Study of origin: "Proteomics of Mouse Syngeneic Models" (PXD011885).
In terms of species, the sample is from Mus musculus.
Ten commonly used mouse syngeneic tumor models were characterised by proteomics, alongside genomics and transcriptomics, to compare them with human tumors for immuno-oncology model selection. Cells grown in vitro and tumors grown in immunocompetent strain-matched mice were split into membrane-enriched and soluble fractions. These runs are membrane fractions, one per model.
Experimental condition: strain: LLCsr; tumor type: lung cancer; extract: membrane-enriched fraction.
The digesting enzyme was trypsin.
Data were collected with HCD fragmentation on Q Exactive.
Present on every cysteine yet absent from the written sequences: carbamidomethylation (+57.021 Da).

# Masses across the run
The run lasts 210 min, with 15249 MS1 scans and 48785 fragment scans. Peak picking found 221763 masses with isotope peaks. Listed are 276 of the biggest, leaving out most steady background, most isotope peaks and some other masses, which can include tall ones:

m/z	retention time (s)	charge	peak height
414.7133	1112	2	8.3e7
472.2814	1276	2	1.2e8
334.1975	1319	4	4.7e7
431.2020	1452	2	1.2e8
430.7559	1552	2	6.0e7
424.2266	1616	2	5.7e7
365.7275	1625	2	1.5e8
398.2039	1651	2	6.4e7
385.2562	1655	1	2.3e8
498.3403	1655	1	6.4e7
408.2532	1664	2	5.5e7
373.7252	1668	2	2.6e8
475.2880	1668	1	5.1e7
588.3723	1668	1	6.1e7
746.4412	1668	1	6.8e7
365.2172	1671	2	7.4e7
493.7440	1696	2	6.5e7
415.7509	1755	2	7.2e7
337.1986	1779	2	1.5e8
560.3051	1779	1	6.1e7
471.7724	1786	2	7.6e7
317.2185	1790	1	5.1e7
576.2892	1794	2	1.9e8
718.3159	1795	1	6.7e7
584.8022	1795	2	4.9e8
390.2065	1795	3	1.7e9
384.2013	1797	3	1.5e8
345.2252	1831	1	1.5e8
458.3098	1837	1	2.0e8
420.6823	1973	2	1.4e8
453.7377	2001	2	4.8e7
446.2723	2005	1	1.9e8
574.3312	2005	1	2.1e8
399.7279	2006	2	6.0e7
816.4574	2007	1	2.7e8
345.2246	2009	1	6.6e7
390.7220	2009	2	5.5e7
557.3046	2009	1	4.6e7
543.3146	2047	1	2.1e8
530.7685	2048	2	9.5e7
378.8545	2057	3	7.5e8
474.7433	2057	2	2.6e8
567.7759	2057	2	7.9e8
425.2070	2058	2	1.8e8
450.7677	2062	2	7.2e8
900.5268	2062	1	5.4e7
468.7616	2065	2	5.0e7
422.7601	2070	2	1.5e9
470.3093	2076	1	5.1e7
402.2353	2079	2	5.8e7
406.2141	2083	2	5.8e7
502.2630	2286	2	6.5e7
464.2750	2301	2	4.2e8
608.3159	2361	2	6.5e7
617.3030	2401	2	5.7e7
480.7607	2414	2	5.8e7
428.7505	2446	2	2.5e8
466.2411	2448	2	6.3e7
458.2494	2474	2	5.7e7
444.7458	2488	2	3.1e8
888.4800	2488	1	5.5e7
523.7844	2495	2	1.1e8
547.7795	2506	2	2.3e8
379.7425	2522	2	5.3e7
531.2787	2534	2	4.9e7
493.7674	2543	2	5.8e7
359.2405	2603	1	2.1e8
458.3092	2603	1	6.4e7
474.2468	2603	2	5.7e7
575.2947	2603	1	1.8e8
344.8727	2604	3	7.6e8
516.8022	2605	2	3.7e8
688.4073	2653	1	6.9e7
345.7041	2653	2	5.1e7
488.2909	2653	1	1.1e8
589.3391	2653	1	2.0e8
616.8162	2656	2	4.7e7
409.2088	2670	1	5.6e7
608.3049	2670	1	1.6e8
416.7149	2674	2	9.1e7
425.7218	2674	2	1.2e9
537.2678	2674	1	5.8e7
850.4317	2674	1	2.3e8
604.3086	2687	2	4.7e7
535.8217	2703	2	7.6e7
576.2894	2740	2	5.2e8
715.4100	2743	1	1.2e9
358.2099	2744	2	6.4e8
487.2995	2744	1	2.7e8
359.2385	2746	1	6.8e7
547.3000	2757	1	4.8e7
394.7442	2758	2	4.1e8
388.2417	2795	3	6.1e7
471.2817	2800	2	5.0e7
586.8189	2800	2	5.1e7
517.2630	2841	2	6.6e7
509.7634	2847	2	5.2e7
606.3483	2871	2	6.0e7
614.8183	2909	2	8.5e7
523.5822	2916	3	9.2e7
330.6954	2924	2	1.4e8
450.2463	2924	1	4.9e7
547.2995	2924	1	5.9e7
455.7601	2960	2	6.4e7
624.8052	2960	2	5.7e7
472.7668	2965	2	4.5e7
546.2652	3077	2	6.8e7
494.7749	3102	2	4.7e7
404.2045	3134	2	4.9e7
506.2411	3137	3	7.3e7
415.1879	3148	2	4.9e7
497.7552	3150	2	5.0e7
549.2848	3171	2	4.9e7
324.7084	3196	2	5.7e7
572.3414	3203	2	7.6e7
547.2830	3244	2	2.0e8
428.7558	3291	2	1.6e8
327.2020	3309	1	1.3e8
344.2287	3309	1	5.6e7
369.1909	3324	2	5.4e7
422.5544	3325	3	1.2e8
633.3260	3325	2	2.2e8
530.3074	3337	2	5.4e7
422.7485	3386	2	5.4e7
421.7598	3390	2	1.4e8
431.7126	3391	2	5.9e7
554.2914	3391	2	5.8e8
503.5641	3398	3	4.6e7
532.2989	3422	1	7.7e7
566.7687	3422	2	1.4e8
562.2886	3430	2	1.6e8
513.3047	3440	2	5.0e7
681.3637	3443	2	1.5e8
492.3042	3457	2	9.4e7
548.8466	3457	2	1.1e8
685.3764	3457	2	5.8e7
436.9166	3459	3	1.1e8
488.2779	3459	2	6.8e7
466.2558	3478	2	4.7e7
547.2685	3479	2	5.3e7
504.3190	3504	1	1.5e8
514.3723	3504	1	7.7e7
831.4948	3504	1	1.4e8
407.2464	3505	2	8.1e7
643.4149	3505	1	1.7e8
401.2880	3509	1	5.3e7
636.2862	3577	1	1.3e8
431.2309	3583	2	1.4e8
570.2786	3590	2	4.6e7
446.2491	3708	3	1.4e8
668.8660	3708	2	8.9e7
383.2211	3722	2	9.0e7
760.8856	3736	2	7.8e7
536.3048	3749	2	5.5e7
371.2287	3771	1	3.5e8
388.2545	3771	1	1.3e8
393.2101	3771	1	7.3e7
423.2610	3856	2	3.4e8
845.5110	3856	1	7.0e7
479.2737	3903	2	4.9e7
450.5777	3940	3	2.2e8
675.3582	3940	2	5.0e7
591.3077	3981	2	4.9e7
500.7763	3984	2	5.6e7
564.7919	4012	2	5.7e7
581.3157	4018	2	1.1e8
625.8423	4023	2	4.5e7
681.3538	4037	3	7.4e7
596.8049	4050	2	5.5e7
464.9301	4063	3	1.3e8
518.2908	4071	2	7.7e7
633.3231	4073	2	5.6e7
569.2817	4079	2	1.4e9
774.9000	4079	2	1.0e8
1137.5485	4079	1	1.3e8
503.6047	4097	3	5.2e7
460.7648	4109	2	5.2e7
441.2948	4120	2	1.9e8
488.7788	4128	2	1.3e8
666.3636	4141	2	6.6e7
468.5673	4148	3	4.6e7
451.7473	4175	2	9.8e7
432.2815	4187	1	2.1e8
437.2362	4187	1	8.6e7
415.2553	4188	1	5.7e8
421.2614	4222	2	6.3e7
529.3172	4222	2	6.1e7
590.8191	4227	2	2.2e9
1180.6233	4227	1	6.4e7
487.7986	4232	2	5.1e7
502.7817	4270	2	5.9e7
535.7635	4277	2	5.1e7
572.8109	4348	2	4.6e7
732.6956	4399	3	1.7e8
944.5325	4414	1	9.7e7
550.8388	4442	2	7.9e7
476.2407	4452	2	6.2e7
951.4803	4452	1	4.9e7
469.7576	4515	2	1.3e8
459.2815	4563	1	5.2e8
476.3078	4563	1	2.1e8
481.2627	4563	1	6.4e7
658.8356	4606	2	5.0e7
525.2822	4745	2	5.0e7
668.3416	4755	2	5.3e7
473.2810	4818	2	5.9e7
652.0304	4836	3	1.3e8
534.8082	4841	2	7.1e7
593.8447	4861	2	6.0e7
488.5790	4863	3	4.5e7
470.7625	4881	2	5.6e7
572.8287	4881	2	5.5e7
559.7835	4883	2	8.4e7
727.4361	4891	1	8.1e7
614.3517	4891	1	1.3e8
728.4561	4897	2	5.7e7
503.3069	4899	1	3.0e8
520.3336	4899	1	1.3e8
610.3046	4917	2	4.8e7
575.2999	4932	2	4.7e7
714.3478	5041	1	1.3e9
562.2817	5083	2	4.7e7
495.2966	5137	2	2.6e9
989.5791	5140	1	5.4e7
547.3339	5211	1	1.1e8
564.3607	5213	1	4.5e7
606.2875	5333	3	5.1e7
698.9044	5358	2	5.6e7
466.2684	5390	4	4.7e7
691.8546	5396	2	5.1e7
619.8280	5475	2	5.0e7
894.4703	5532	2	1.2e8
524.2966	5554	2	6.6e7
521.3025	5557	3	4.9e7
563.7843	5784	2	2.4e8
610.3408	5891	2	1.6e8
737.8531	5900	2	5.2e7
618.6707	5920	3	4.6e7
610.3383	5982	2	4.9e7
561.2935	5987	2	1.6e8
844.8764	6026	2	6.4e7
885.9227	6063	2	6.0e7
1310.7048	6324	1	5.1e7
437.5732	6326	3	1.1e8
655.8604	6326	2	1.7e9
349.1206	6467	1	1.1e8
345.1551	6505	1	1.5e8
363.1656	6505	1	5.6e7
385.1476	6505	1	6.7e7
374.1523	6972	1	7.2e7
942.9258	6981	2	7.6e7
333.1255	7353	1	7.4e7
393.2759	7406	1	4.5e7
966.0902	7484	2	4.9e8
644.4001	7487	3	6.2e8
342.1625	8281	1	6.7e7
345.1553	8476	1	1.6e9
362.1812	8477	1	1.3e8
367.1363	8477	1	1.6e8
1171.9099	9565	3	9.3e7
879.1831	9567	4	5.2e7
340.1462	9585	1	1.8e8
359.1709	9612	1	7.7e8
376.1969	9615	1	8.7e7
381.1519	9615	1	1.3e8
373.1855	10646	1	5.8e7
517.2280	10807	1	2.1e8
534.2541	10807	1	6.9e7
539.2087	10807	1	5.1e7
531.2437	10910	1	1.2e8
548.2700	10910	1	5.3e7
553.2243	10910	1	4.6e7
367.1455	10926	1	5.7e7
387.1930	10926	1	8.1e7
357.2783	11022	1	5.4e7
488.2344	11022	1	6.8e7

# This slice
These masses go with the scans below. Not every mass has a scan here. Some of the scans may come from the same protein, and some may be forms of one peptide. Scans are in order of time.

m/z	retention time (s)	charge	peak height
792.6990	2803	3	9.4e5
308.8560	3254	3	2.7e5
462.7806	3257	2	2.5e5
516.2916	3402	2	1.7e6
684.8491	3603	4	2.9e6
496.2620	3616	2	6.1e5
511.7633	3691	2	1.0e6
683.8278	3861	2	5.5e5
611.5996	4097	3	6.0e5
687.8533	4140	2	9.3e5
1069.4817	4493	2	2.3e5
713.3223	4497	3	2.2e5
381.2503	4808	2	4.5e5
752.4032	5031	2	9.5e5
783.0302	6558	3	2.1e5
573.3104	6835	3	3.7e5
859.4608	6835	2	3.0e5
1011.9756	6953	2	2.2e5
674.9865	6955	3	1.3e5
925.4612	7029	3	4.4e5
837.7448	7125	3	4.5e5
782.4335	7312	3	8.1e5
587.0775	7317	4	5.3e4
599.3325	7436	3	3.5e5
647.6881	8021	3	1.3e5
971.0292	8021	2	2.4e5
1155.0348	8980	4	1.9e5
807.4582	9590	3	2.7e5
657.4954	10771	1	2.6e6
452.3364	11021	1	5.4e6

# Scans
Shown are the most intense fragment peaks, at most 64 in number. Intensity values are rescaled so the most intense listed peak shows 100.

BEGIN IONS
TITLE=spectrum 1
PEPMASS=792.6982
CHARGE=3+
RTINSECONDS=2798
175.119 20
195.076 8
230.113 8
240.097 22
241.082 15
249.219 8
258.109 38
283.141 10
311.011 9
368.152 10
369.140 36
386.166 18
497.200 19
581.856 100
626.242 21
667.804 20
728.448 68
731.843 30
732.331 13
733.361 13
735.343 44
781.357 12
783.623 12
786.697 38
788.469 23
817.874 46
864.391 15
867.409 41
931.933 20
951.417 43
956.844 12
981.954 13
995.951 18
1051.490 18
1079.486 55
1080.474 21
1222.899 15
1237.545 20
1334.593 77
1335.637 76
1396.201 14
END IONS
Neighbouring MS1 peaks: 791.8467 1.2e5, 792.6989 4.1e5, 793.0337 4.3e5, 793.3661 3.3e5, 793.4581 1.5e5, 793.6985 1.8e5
Best candidate: QEQQEVGDKPSAGASECTVAER
Confidence: 99%
From: Nesprin-2 (Syne2, Q6ZWQ0)
What each peak is:
- 175.119: y(1)
- 735.343: y(6)
- 864.391: y(7)
- 951.417: y(8)
- 1079.486: y(10)
- 1237.545: y(12)
- 1334.593: y(13)
- 667.804: y(13)^2
- 731.843: y(14)^2
- 817.874: y(16)^2
- 867.409: y(17)^2
- 931.933: y(18)^2
- 995.951: y(19)^2
- 258.109: b(2)
- 386.166: b(3)
- 1051.490: y(20)-17^2
- 240.097: b(2)-18
- 241.082: b(2)-17
- 368.152: b(3)-18
- 369.140: b(3)-17
- 497.200: b(4)-17
- 626.242: b(5)-17
- 781.357: b(7)-18
- 230.113: a(2)
- 786.697: precursor-18^3

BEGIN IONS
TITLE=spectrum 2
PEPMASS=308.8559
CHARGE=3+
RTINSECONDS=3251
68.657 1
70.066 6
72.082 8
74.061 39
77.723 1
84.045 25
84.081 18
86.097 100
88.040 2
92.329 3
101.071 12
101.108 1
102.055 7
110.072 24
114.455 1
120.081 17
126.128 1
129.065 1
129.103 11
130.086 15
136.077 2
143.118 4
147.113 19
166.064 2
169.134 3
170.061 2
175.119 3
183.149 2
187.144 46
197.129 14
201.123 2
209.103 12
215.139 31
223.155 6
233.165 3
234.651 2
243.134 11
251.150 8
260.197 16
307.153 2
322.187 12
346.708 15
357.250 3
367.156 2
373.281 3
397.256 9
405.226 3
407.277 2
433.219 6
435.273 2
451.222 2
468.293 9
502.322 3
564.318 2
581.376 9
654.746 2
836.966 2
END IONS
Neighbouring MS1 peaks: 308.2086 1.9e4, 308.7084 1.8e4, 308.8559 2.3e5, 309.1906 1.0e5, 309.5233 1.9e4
Best candidate: TLELAHLK
Confidence: 99%
From: Nesprin-2 (Syne2, Q6ZWQ0)
What each peak is:
- 147.113: y(1)
- 74.061: y(1)^2
- 260.197: y(2)
- 397.256: y(3)
- 468.293: y(4)
- 234.651: y(4)^2
- 581.376: y(5)
- 215.139: b(2)
- 129.103: y(1)-18
- 130.086: y(1)-17
- 346.708: y(6)-18^2
- 197.129: b(2)-18
- 187.144: a(2)
- 209.103: internal AH
- 223.155: internal HL-28
- 243.134: internal LE
- 251.150: internal HL
- 322.187: internal LAH
- 435.273: internal LAHL
- 84.045: Imm-E-18
- 84.081: Imm-K-17
- 86.097: Imm-L/I
- 101.108: Imm-K
- 102.055: Imm-E
- 110.072: Imm-H

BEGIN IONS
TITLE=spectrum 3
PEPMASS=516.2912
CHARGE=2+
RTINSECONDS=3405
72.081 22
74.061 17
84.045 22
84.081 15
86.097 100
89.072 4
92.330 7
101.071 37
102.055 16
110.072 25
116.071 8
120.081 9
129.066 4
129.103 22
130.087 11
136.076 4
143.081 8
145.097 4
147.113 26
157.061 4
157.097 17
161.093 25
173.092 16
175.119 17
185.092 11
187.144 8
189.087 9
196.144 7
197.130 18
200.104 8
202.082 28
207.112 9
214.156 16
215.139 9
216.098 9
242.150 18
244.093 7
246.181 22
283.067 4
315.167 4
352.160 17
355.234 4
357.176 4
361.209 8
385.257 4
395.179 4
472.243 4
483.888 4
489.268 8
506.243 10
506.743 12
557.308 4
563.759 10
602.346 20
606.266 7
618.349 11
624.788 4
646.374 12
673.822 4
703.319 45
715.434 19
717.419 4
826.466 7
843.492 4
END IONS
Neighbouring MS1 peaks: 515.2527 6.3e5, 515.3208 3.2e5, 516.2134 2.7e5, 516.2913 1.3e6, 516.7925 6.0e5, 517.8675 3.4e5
Best candidate: TSQLLQDVK
Confidence: 99%
From: Nesprin-2 (Syne2, Q6ZWQ0)
What each peak is:
- 147.113: y(1)
- 246.181: y(2)
- 361.209: y(3)
- 489.268: y(4)
- 602.346: y(5)
- 715.434: y(6)
- 843.492: y(7)
- 189.087: b(2)
- 129.103: y(1)-18
- 130.087: y(1)-17
- 472.243: y(4)-17
- 826.466: y(7)-17
- 74.061: a(1)
- 161.093: a(2)
- 355.234: internal QLL
- 357.176: internal LQD
- 72.081: Imm-V
- 84.045: Imm-Q-17
- 84.081: Imm-K-17
- 86.097: Imm-L/I
- 101.071: Imm-Q

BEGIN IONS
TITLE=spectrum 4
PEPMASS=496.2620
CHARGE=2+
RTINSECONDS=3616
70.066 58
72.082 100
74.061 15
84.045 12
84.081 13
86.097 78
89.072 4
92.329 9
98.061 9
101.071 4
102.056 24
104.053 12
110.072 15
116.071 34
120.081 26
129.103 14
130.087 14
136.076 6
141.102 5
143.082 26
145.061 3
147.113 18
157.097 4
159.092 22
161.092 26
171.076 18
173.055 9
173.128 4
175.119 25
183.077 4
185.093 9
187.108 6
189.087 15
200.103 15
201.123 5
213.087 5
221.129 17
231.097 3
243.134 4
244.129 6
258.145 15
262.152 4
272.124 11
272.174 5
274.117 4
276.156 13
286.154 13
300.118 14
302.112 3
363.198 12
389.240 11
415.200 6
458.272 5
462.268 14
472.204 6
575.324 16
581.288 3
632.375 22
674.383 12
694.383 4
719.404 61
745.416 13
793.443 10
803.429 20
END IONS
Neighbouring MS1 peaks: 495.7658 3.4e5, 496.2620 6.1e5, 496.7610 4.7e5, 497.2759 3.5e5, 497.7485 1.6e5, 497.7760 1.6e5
Best candidate: STEVWIEK
Confidence: 99%
From: Nesprin-2 (Syne2, Q6ZWQ0)
What each peak is:
- 147.113: y(1)
- 276.156: y(2)
- 389.240: y(3)
- 575.324: y(4)
- 674.383: y(5)
- 803.429: y(6)
- 189.087: b(2)
- 129.103: y(1)-18
- 130.087: y(1)-17
- 258.145: y(2)-18
- 171.076: b(2)-18
- 300.118: b(3)-18
- 161.092: a(2)
- 415.200: internal EVW
- 72.082: Imm-V
- 74.061: Imm-T
- 84.045: Imm-E-18
- 84.081: Imm-K-17
- 86.097: Imm-L/I
- 102.056: Imm-E
- 159.092: Imm-W

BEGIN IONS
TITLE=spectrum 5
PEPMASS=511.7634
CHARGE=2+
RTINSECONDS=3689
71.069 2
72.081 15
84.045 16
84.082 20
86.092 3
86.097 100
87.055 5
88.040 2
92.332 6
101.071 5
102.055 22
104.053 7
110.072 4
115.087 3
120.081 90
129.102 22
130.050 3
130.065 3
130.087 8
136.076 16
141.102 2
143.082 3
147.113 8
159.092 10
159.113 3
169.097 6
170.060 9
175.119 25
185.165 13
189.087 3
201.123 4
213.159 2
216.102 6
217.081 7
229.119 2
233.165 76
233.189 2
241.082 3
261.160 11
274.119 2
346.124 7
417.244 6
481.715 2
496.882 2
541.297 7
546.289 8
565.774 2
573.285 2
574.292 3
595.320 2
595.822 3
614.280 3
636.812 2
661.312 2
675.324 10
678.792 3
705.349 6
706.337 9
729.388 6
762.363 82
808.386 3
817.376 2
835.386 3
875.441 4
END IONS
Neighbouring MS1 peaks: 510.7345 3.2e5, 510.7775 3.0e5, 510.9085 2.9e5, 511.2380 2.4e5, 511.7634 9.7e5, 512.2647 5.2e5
Best candidate: FISEEIER
Confidence: 99%
From: Nesprin-2 (Syne2, Q6ZWQ0)
What each peak is:
- 175.119: y(1)
- 417.244: y(3)
- 546.289: y(4)
- 675.324: y(5)
- 762.363: y(6)
- 875.441: y(7)
- 261.160: b(2)
- 233.165: a(2)
- 189.087: internal SE-28
- 201.123: internal IS
- 217.081: internal SE
- 346.124: internal SEE
- 84.045: Imm-E-18
- 86.097: Imm-L/I
- 102.055: Imm-E
- 120.081: Imm-F

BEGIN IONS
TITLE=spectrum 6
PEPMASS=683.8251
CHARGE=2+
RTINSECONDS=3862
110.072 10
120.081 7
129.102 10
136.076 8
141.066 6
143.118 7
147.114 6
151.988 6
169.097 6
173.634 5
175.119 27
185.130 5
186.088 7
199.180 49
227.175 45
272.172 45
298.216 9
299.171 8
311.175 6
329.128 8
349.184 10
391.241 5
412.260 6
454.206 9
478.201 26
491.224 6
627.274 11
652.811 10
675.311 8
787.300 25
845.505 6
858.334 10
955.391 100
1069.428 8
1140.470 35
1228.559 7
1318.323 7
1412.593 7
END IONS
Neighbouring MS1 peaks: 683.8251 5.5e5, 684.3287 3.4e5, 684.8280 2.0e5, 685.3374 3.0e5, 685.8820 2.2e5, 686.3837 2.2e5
Best candidate: LLANPACYDSSR
Confidence: 99%
From: Nesprin-2 (Syne2, Q6ZWQ0)
What each peak is:
- 175.119: y(1)
- 349.184: y(3)
- 627.274: y(5)
- 787.300: y(6)
- 858.334: y(7)
- 955.391: y(8)
- 478.201: y(8)^2
- 1069.428: y(9)
- 1140.470: y(10)
- 227.175: b(2)
- 298.216: b(3)
- 412.260: b(4)
- 199.180: a(2)
- 675.311: precursor-17^2
- 169.097: internal PA
- 185.130: internal LA
- 186.088: internal AN
- 299.171: internal LAN
- 329.128: internal PAC
- 136.076: Imm-Y

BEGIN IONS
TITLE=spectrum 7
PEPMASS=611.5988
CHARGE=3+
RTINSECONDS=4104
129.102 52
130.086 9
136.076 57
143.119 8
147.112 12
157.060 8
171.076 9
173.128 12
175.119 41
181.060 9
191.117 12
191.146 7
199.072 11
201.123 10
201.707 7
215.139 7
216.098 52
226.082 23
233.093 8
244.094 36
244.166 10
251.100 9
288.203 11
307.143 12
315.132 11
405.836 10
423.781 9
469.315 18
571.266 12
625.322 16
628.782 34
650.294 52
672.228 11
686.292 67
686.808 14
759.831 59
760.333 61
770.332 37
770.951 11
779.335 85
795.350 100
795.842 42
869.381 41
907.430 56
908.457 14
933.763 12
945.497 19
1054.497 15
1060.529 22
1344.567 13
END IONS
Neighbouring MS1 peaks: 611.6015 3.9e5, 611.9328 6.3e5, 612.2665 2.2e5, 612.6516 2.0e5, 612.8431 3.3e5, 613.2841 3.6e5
Best candidate: NEAFDDSFKESEMQR
Confidence: 99%
From: Nesprin-2 (Syne2, Q6ZWQ0)
What each peak is:
- 175.119: y(1)
- 650.294: y(5)
- 779.335: y(6)
- 907.430: y(7)
- 1054.497: y(8)
- 571.266: y(9)^2
- 628.782: y(10)^2
- 686.292: y(11)^2
- 759.831: y(12)^2
- 795.350: y(13)^2
- 244.094: b(2)
- 315.132: b(3)
- 226.082: b(2)-18
- 216.098: a(2)
- 760.333: y(12)^2 M+1

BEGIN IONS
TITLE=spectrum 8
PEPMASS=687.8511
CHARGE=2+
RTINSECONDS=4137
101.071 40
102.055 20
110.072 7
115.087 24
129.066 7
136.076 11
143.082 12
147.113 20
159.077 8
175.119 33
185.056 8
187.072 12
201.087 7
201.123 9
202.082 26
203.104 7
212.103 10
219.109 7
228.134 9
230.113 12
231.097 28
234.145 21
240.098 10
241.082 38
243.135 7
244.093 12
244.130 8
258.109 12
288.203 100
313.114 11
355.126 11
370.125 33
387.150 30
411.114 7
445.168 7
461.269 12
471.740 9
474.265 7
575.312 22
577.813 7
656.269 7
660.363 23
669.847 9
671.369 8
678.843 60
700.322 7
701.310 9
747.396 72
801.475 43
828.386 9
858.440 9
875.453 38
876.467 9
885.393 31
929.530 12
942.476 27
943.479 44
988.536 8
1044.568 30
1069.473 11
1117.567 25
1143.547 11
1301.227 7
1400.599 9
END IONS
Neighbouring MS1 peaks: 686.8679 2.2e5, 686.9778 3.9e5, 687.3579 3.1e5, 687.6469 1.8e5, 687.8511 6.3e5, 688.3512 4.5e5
Best candidate: QEELQSSVADLR
Confidence: 99%
From: Nesprin-2 (Syne2, Q6ZWQ0)
What each peak is:
- 175.119: y(1)
- 288.203: y(2)
- 474.265: y(4)
- 660.363: y(6)
- 747.396: y(7)
- 875.453: y(8)
- 988.536: y(9)
- 1117.567: y(10)
- 258.109: b(2)
- 387.150: b(3)
- 858.440: y(8)-17
- 240.098: b(2)-18
- 241.082: b(2)-17
- 370.125: b(3)-17
- 1069.473: b(10)-18
- 101.071: a(1)
- 230.113: a(2)
- 678.843: precursor-18^2
- 159.077: internal AD-28
- 187.072: internal AD
- 243.135: internal EL
- 102.055: Imm-E

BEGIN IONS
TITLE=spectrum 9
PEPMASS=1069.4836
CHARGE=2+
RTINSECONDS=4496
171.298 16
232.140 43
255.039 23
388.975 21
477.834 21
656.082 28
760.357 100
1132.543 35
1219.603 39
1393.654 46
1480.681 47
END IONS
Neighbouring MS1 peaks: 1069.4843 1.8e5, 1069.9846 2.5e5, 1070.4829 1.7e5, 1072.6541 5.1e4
Best candidate: DLEGDGASSSSSATIVQDADGR
Confidence: 90%
From: Nesprin-2 (Syne2, Q6ZWQ0)
What each peak is:
- 232.140: y(2)
- 760.357: y(7)
- 1393.654: y(14)
- 1480.681: y(15)

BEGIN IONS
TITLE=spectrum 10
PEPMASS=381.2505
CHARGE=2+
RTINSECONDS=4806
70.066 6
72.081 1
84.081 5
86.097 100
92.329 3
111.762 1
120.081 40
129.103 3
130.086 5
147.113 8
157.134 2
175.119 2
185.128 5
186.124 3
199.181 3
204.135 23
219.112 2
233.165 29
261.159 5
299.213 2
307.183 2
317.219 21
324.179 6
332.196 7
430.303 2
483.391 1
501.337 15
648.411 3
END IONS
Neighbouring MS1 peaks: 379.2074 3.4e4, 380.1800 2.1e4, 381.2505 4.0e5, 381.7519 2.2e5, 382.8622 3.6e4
Best candidate: LFAIIGK
Confidence: 98%
From: Nesprin-2 (Syne2, Q6ZWQ0) (or a close relative)
What each peak is:
- 147.113: y(1)
- 204.135: y(2)
- 317.219: y(3)
- 430.303: y(4)
- 501.337: y(5)
- 648.411: y(6)
- 261.159: b(2)
- 332.196: b(3)
- 129.103: y(1)-18
- 130.086: y(1)-17
- 186.124: y(2)-18
- 233.165: a(2)
- 157.134: internal AI-28
- 185.128: internal AI
- 219.112: internal FA
- 84.081: Imm-K-17
- 86.097: Imm-L/I
- 120.081: Imm-F

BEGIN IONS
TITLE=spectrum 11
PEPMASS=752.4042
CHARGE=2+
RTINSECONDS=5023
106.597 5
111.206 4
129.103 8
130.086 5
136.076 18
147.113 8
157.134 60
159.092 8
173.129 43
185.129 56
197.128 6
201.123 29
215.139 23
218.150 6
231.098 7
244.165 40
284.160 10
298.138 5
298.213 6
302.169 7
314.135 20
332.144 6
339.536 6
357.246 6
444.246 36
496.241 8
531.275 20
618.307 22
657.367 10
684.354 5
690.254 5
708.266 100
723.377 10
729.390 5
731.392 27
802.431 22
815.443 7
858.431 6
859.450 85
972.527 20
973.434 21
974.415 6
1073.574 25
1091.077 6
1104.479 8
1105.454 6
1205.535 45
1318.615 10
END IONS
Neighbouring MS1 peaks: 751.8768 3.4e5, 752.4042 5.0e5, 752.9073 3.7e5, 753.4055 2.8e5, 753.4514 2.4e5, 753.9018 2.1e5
Best candidate: SLTETLGAISSPEAK
Confidence: 99%
From: Nesprin-2 (Syne2, Q6ZWQ0)
What each peak is:
- 147.113: y(1)
- 218.150: y(2)
- 444.246: y(4)
- 531.275: y(5)
- 618.307: y(6)
- 731.392: y(7)
- 802.431: y(8)
- 859.450: y(9)
- 972.527: y(10)
- 1073.574: y(11)
- 201.123: b(2)
- 302.169: b(3)
- 129.103: y(1)-18
- 130.086: y(1)-17
- 284.160: b(3)-18
- 684.354: b(7)-18
- 173.129: a(2)
- 157.134: internal AI-28
- 185.129: internal AI
- 197.128: internal LT-18
- 215.139: internal LT
- 231.098: internal TE
- 298.138: internal PEA
- 314.135: internal SPE
- 332.144: internal TET

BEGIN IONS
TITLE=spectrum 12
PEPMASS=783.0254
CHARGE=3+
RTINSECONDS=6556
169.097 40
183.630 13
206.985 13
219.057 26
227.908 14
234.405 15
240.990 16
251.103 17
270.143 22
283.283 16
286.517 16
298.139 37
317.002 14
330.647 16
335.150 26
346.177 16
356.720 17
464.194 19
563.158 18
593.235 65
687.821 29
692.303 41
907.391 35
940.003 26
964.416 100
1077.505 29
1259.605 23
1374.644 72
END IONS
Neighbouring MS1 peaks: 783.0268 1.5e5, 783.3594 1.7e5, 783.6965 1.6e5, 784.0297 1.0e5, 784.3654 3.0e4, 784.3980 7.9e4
Best candidate: YSEMYSIVPAEIGSQVEECR
Confidence: 90%
From: Nesprin-2 (Syne2, Q6ZWQ0)
What each peak is:
- 335.150: y(2)
- 464.194: y(3)
- 593.235: y(4)
- 692.303: y(5)
- 907.391: y(7)
- 964.416: y(8)
- 1077.505: y(9)
- 1374.644: y(12)
- 687.821: y(12)^2
- 251.103: b(2)
- 169.097: internal PA
- 298.139: internal PAE

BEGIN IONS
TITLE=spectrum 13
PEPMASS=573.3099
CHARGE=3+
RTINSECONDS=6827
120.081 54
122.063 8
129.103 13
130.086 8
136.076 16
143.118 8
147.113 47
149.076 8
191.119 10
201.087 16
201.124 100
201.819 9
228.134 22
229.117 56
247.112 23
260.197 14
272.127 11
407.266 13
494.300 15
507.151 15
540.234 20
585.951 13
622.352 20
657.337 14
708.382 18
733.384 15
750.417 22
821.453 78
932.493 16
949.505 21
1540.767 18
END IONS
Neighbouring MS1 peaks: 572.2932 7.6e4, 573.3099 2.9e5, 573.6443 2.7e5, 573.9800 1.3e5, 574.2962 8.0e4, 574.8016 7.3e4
Best candidate: DLVQAEIQAQQSFLK
Confidence: 99%
From: Nesprin-2 (Syne2, Q6ZWQ0)
What each peak is:
- 147.113: y(1)
- 260.197: y(2)
- 407.266: y(3)
- 494.300: y(4)
- 622.352: y(5)
- 750.417: y(6)
- 821.453: y(7)
- 949.505: y(8)
- 229.117: b(2)
- 129.103: y(1)-18
- 130.086: y(1)-17
- 733.384: y(6)-17
- 932.493: y(8)-17
- 201.124: a(2)
- 201.087: internal AE
- 228.134: internal VQ
- 120.081: Imm-F

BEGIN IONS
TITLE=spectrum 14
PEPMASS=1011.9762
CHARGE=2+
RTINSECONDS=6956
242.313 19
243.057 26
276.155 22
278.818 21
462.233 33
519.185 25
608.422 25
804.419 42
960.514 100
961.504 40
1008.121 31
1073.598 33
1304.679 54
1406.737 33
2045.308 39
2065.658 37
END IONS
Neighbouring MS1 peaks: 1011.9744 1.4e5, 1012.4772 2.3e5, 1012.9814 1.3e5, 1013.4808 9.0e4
Best candidate: STENDATCALGVASALWEK
Confidence: 90%
From: Nesprin-2 (Syne2, Q6ZWQ0)
What each peak is:
- 276.155: y(2)
- 462.233: y(3)
- 804.419: y(7)
- 960.514: y(9)
- 1073.598: y(10)

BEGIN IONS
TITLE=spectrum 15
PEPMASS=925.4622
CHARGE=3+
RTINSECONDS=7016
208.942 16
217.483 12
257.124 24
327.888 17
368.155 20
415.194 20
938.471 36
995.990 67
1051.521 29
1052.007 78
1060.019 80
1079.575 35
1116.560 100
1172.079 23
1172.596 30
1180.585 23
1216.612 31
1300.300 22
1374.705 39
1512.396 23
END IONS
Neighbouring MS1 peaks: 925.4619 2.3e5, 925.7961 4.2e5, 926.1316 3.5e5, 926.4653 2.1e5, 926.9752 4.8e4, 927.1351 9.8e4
Best candidate: ASQQQLQDTESALSAHLQELTNAYK
Confidence: 90%
From: Nesprin-2 (Syne2, Q6ZWQ0)
What each peak is:
- 1079.575: y(9)
- 1374.705: y(12)
- 938.471: y(17)^2
- 995.990: y(18)^2
- 1060.019: y(19)^2
- 1116.560: y(20)^2
- 1180.585: y(21)^2
- 415.194: b(4)
- 1172.079: y(21)-17^2
- 257.124: internal QQ

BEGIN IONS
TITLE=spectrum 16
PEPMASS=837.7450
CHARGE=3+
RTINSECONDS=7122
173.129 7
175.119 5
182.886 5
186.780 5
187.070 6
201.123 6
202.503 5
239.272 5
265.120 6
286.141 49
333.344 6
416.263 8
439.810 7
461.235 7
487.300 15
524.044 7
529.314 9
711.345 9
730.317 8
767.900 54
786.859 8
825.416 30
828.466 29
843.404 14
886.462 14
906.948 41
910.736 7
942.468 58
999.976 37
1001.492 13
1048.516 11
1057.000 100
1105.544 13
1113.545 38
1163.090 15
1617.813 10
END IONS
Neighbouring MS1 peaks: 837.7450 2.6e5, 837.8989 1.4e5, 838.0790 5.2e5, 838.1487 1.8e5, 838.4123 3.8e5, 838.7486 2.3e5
Best candidate: ADVLNDAYDSANRYDELVAGALR
Confidence: 99%
From: Nesprin-2 (Syne2, Q6ZWQ0)
What each peak is:
- 175.119: y(1)
- 416.263: y(4)
- 487.300: y(5)
- 767.900: y(14)^2
- 825.416: y(15)^2
- 906.948: y(16)^2
- 942.468: y(17)^2
- 999.976: y(18)^2
- 1057.000: y(19)^2
- 1113.545: y(20)^2
- 1163.090: y(21)^2
- 187.070: b(2)
- 286.141: b(3)

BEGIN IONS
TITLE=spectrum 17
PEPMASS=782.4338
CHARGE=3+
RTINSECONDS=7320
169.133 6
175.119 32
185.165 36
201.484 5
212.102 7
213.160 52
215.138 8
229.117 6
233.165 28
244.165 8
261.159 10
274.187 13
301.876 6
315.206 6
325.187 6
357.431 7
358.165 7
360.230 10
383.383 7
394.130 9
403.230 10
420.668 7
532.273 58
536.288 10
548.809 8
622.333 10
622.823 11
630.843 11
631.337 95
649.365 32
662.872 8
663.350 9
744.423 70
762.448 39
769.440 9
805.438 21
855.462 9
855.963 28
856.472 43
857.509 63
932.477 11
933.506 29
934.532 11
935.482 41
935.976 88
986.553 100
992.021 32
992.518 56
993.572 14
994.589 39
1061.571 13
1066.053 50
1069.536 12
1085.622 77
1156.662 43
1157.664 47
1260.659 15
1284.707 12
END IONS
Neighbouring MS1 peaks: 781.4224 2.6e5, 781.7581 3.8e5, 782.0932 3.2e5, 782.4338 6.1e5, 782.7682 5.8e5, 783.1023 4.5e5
Best candidate: LIHDGILGNQQAVELLVEEVR
Confidence: 99%
From: Nesprin-2 (Syne2, Q6ZWQ0)
What each peak is:
- 175.119: y(1)
- 274.187: y(2)
- 403.230: y(3)
- 532.273: y(4)
- 631.337: y(5)
- 744.423: y(6)
- 857.509: y(7)
- 986.553: y(8)
- 1085.622: y(9)
- 1156.662: y(10)
- 1284.707: y(11)
- 536.288: b(5)
- 649.365: b(6)
- 325.187: b(6)^2
- 762.448: b(7)
- 933.506: b(9)
- 1061.571: b(10)
- 1260.659: b(12)
- 630.843: b(12)^2
- 622.333: b(12)-17^2
- 185.165: internal LV-28
- 213.160: internal LV
- 229.117: internal VE
- 1157.664: y(10) M+1

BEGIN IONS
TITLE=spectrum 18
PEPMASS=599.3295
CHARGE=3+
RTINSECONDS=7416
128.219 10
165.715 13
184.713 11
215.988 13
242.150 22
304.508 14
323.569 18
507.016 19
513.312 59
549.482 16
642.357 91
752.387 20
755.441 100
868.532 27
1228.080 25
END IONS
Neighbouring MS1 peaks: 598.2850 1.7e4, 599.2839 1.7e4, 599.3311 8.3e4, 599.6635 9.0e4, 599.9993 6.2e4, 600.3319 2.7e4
Best candidate: LQEALQNMLLELQPR
Confidence: 90%
From: Nesprin-2 (Syne2, Q6ZWQ0)
What each peak is:
- 513.312: y(4)
- 642.357: y(5)
- 755.441: y(6)
- 868.532: y(7)
- 242.150: b(2)

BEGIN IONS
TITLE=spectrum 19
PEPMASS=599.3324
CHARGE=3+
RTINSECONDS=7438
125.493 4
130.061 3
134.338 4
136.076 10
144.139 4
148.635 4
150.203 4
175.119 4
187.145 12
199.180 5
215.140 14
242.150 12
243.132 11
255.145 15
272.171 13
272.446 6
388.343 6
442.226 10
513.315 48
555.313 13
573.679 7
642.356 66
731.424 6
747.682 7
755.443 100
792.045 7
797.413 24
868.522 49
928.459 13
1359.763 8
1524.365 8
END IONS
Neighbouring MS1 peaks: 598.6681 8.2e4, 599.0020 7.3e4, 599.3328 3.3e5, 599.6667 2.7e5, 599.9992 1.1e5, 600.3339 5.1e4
The same precursor as scan 18 and at about the same time. The peaks in common include that scan's b(2), y(4), y(5), y(6) and y(7).
Best candidate: LQEALQNMLLELQPR
Confidence: 99%
From: Nesprin-2 (Syne2, Q6ZWQ0)
What each peak is:
- 175.119: y(1)
- 272.171: y(2)
- 513.315: y(4)
- 642.356: y(5)
- 755.443: y(6)
- 868.522: y(7)
- 242.150: b(2)
- 442.226: b(4)
- 555.313: b(5)
- 797.413: b(7)
- 928.459: b(8)
- 255.145: y(2)-17
- 215.140: internal LE-28
- 243.132: internal LE

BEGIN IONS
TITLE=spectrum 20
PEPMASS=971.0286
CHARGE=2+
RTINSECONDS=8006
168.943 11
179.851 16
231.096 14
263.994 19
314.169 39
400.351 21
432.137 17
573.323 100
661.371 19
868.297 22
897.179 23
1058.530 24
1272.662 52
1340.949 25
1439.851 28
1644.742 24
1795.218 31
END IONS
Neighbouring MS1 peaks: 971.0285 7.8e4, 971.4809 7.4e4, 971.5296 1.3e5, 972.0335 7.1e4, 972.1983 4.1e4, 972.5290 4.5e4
Best candidate: EAIILETLQEDLPEISK
Confidence: 90%
From: Nesprin-2 (Syne2, Q6ZWQ0)
What each peak is:
- 573.323: y(5)
- 1058.530: y(9)
- 1272.662: y(11)
- 314.169: b(3)
- 231.096: internal ET

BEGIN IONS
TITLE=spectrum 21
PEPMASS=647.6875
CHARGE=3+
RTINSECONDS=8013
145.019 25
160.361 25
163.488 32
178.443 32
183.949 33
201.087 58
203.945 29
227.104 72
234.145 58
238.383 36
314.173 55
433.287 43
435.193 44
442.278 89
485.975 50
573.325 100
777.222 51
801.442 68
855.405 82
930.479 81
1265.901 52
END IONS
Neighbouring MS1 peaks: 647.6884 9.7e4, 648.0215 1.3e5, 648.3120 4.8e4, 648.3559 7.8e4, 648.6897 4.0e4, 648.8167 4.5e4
Best candidate: EAIILETLQEDLPEISK
Confidence: 90%
From: Nesprin-2 (Syne2, Q6ZWQ0)
What each peak is:
- 234.145: y(2)
- 573.325: y(5)
- 801.442: y(7)
- 930.479: y(8)
- 201.087: b(2)
- 314.173: b(3)

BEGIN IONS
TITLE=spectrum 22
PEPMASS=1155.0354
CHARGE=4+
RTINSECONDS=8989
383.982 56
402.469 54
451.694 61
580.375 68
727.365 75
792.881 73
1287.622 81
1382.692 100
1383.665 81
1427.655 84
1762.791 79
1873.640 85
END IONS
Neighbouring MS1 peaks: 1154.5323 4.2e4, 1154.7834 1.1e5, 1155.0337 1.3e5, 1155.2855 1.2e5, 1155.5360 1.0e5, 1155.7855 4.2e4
Best candidate: LNELDSEVQDFVEQDPGQAQEWMDNLMAPFQQHQQVSQR via the M+2 peak
Confidence: 55%
From: Nesprin-2 (Syne2, Q6ZWQ0), if the peptide is right
What each peak is:
- 1382.692: y(11)
- 727.365: y(12)^2
- 792.881: y(13)^2
- 1427.655: y(24)^2

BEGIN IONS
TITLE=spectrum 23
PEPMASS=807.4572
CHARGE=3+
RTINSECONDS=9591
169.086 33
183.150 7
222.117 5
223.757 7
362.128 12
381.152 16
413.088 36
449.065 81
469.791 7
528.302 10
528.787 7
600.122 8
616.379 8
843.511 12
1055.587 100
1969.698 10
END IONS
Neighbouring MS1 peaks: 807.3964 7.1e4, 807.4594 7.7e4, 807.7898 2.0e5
Best candidate: NTMAELVVPIALLPDNILSQIR
Confidence: 60%
From: Nesprin-2 (Syne2, Q6ZWQ0), if the peptide is right
What each peak is:
- 616.379: y(5)
- 843.511: y(7)
- 1055.587: y(9)
- 528.302: y(9)^2

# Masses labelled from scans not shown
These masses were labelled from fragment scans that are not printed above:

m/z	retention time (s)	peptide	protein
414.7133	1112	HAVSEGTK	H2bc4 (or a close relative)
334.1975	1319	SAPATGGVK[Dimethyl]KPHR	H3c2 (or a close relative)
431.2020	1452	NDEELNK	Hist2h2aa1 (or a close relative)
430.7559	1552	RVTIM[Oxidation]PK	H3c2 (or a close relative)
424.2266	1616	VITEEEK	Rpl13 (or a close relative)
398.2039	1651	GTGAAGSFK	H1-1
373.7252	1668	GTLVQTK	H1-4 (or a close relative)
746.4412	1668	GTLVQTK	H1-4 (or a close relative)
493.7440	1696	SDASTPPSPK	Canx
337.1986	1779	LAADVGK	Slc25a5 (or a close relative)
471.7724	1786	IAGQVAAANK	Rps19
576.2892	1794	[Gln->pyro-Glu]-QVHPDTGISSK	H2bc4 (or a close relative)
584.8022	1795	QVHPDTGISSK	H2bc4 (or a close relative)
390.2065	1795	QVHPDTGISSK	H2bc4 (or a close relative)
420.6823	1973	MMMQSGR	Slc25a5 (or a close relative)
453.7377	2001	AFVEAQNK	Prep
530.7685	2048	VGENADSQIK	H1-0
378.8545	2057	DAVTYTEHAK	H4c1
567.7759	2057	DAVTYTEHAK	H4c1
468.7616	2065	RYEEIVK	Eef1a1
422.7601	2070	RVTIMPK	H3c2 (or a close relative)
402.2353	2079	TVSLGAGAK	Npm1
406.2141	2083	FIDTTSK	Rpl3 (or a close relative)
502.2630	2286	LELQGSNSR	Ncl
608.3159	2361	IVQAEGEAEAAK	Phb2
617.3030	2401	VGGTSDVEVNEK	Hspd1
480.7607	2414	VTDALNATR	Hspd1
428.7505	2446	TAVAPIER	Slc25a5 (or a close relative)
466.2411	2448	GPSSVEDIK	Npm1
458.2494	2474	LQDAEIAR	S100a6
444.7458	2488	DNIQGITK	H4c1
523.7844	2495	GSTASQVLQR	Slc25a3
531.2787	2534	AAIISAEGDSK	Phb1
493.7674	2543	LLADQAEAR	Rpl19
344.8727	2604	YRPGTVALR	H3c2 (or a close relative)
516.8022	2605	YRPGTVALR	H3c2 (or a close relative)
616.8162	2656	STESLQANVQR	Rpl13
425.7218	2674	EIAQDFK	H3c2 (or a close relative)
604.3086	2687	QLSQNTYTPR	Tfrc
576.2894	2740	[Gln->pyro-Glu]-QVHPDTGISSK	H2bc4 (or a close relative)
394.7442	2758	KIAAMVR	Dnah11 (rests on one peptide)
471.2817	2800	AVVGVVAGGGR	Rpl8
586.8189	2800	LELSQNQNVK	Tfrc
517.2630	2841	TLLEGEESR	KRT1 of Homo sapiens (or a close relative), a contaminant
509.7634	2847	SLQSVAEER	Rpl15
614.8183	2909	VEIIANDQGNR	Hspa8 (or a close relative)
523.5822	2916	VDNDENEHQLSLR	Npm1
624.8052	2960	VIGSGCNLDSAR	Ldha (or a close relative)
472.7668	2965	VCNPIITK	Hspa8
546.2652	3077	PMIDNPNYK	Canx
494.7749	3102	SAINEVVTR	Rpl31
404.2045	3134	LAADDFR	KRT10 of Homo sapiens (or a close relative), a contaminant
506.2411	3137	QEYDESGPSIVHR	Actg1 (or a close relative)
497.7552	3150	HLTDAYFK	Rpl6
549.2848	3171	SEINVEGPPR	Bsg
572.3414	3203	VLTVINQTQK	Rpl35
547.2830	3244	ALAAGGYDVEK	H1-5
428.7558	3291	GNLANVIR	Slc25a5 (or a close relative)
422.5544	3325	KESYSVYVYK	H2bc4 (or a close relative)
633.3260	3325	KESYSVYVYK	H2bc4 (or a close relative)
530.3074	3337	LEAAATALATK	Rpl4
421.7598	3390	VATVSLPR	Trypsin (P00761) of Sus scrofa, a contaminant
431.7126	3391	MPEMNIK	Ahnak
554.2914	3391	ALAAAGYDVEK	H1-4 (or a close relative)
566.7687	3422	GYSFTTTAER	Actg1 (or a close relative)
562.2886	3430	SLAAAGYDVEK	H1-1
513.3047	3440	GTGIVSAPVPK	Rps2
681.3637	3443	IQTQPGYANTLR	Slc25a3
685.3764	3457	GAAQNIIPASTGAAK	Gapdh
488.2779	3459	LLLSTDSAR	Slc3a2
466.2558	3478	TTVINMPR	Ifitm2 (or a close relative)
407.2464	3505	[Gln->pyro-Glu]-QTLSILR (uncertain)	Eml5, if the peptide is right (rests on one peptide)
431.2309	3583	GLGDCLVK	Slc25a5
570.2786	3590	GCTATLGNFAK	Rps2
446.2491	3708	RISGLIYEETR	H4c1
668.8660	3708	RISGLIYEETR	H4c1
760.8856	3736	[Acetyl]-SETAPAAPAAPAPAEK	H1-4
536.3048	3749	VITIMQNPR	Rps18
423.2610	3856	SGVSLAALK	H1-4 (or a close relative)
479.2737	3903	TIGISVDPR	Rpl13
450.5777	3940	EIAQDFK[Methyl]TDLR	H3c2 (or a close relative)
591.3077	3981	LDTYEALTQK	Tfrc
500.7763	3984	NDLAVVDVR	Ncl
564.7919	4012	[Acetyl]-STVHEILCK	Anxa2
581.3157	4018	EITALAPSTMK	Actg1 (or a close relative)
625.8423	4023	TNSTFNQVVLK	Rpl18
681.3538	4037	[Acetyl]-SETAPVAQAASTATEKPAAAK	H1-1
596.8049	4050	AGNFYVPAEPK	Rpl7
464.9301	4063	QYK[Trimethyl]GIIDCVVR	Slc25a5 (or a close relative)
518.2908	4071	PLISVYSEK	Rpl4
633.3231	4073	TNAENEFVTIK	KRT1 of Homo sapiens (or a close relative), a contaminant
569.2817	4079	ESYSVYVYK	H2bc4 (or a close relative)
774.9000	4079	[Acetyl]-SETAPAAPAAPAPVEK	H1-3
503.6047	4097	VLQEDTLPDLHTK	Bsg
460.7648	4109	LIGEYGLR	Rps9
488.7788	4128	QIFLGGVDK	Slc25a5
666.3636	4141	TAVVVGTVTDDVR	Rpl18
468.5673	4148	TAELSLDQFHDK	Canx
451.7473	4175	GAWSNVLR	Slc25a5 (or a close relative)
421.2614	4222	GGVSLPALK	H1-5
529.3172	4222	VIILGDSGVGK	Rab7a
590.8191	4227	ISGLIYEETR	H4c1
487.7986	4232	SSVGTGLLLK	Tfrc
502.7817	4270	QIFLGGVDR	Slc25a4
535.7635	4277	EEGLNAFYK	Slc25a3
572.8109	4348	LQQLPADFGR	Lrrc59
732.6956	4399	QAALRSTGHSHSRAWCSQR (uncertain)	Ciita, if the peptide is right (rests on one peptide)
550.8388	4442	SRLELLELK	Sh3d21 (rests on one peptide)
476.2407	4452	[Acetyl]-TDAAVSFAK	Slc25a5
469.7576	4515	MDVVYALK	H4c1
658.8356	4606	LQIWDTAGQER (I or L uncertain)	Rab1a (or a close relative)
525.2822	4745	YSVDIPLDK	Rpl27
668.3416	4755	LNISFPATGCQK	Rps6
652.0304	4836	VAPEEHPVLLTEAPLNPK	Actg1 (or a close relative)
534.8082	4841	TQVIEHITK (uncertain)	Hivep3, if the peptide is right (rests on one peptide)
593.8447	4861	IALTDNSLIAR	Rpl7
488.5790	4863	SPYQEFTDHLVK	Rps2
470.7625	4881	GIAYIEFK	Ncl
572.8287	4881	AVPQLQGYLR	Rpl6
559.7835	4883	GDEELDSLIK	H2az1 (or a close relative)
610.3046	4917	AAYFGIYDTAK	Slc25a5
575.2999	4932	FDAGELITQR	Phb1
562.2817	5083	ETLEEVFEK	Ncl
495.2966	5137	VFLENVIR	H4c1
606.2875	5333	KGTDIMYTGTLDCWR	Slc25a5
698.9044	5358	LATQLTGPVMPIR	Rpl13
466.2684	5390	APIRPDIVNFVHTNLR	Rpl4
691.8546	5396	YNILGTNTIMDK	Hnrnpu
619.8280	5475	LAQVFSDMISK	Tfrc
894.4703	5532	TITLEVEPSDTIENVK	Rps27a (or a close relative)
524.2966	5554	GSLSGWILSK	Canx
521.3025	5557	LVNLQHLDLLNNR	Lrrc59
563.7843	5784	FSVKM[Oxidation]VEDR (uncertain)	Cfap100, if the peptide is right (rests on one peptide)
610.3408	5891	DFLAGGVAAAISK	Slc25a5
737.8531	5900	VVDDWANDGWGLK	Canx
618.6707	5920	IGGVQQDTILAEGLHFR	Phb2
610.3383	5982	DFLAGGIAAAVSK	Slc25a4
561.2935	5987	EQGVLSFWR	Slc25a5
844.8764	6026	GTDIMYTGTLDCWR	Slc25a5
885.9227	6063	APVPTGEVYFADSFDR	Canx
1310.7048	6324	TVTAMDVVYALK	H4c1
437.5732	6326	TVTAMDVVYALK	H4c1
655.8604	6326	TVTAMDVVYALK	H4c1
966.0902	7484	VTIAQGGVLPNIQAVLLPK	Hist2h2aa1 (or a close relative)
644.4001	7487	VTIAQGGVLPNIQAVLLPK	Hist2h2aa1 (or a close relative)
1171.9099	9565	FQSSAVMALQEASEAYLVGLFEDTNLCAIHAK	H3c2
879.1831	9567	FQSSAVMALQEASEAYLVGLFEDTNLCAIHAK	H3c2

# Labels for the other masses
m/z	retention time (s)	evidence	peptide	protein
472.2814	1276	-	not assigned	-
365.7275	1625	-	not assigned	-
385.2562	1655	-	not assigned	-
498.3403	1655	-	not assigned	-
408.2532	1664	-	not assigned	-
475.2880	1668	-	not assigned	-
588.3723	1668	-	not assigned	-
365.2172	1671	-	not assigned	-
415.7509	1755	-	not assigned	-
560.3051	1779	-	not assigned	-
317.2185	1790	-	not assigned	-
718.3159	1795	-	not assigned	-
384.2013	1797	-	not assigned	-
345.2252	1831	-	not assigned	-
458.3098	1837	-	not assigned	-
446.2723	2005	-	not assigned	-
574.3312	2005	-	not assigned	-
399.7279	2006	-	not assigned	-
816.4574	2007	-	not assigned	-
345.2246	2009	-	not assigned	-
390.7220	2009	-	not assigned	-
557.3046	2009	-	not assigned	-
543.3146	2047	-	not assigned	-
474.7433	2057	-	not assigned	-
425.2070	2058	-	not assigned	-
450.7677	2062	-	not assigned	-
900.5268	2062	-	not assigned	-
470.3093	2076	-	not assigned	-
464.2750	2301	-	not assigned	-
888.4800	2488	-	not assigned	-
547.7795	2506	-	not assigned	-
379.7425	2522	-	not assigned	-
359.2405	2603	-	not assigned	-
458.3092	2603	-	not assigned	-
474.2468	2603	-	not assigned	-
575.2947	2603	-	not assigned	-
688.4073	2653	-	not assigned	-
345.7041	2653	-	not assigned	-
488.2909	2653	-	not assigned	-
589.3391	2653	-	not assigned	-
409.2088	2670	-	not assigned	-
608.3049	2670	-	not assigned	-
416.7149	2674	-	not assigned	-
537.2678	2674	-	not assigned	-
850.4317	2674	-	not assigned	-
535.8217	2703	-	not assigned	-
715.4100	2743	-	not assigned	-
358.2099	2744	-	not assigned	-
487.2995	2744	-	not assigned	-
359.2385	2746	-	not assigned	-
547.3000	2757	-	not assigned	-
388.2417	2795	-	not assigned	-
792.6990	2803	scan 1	QEQQEVGDKPSAGASECTVAER	Syne2
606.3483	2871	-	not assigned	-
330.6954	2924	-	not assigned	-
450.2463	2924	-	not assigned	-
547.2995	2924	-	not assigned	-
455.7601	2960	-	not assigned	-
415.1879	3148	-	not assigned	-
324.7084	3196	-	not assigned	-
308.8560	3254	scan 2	TLELAHLK	Syne2
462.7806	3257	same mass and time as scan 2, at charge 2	TLELAHLK	Syne2
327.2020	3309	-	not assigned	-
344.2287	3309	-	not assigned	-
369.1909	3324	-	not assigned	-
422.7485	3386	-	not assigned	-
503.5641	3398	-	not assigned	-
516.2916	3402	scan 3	TSQLLQDVK	Syne2
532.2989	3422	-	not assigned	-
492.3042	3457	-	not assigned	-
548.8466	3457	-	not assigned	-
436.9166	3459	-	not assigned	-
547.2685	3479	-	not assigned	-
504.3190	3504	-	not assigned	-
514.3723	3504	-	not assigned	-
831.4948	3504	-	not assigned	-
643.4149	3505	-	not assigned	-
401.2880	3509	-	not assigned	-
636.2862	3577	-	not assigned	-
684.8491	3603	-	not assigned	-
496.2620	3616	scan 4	STEVWIEK	Syne2
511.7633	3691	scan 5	FISEEIER	Syne2
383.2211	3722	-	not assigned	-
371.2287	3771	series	probably a PEG-type polymer or detergent, one of a series 44.026 Da apart in neutral mass	-
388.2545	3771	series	probably a PEG-type polymer or detergent, one of a series 44.026 Da apart in neutral mass	-
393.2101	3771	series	probably a PEG-type polymer or detergent, one of a series 44.026 Da apart in neutral mass	-
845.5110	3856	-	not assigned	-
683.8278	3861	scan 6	LLANPACYDSSR	Syne2
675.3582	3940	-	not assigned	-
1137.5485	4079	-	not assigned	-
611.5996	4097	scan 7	NEAFDDSFKESEMQR	Syne2
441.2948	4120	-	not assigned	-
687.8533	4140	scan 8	QEELQSSVADLR	Syne2
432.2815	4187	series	probably a PEG-type polymer or detergent, one of a series 44.026 Da apart in neutral mass	-
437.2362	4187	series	probably a PEG-type polymer or detergent, one of a series 44.026 Da apart in neutral mass	-
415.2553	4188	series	probably a PEG-type polymer or detergent, one of a series 44.026 Da apart in neutral mass	-
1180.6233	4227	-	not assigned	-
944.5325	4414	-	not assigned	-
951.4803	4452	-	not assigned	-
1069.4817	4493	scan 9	DLEGDGASSSSSATIVQDADGR	Syne2
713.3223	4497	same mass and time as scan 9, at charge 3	DLEGDGASSSSSATIVQDADGR	Syne2
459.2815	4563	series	probably a PEG-type polymer or detergent, one of a series 44.026 Da apart in neutral mass	-
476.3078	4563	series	probably a PEG-type polymer or detergent, one of a series 44.026 Da apart in neutral mass	-
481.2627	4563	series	probably a PEG-type polymer or detergent, one of a series 44.026 Da apart in neutral mass	-
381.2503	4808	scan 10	LFAIIGK	Syne2 (or a close relative)
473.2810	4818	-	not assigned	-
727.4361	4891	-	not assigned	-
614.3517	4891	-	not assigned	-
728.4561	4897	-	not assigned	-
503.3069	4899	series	probably a PEG-type polymer or detergent, one of a series 44.026 Da apart in neutral mass	-
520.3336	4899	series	probably a PEG-type polymer or detergent, one of a series 44.026 Da apart in neutral mass	-
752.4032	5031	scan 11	SLTETLGAISSPEAK	Syne2
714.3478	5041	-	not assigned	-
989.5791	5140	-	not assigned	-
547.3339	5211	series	probably a PEG-type polymer or detergent, one of a series 44.026 Da apart in neutral mass	-
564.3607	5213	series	probably a PEG-type polymer or detergent, one of a series 44.026 Da apart in neutral mass	-
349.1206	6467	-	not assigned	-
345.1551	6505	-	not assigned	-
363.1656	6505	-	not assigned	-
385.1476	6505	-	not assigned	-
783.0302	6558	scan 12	YSEMYSIVPAEIGSQVEECR	Syne2
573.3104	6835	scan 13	DLVQAEIQAQQSFLK	Syne2
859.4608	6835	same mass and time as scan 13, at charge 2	DLVQAEIQAQQSFLK	Syne2
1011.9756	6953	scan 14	STENDATCALGVASALWEK	Syne2
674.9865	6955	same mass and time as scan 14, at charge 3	STENDATCALGVASALWEK	Syne2
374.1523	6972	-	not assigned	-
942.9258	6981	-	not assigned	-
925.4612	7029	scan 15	ASQQQLQDTESALSAHLQELTNAYK	Syne2
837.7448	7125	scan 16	ADVLNDAYDSANRYDELVAGALR	Syne2
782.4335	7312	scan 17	LIHDGILGNQQAVELLVEEVR	Syne2
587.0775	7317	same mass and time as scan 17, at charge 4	LIHDGILGNQQAVELLVEEVR	Syne2
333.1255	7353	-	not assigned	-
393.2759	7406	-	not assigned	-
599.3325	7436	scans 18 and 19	LQEALQNMLLELQPR	Syne2
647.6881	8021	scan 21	EAIILETLQEDLPEISK	Syne2
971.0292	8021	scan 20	EAIILETLQEDLPEISK	Syne2
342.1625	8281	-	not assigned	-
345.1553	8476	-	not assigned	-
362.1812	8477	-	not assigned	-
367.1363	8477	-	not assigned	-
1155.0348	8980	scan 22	LNELDSEVQDFVEQDPGQAQEWMDNLMAPFQQHQQVSQR via the M+2 peak (uncertain)	Syne2, if the peptide is right
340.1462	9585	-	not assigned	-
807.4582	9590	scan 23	NTMAELVVPIALLPDNILSQIR (uncertain)	Syne2, if the peptide is right
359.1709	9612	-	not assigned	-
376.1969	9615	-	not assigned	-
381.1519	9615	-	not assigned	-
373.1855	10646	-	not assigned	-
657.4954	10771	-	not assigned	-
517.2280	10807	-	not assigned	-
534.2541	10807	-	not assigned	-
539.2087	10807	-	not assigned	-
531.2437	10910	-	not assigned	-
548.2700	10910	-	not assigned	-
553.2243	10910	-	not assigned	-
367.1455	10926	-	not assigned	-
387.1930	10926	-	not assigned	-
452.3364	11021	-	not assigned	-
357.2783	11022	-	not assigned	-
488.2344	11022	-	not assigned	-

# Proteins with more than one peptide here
- Scans 1, 2, 3, 4, 5, 6, 7, 8, 9, 10, 11, 12, 13, 14, 15, 16, 17, 18, 19, 20 and 21: 19 peptides of Nesprin-2 (Syne2, Q6ZWQ0). These scans cover residues 2760-2780, 2829-2835, 2869-2893, 3099-3113, 3124-3138, 3239-3261, 3283-3317, 3422-3440, 3464-3488, 3566-3580, 3636-3655, 3786-3793, 3797-3808, 3960-3968, 4063-4084 and 4137-4158 of its 6874 residues. 1 of the peptides could also come from a close relative. Scans 22 and 23 may belong here too.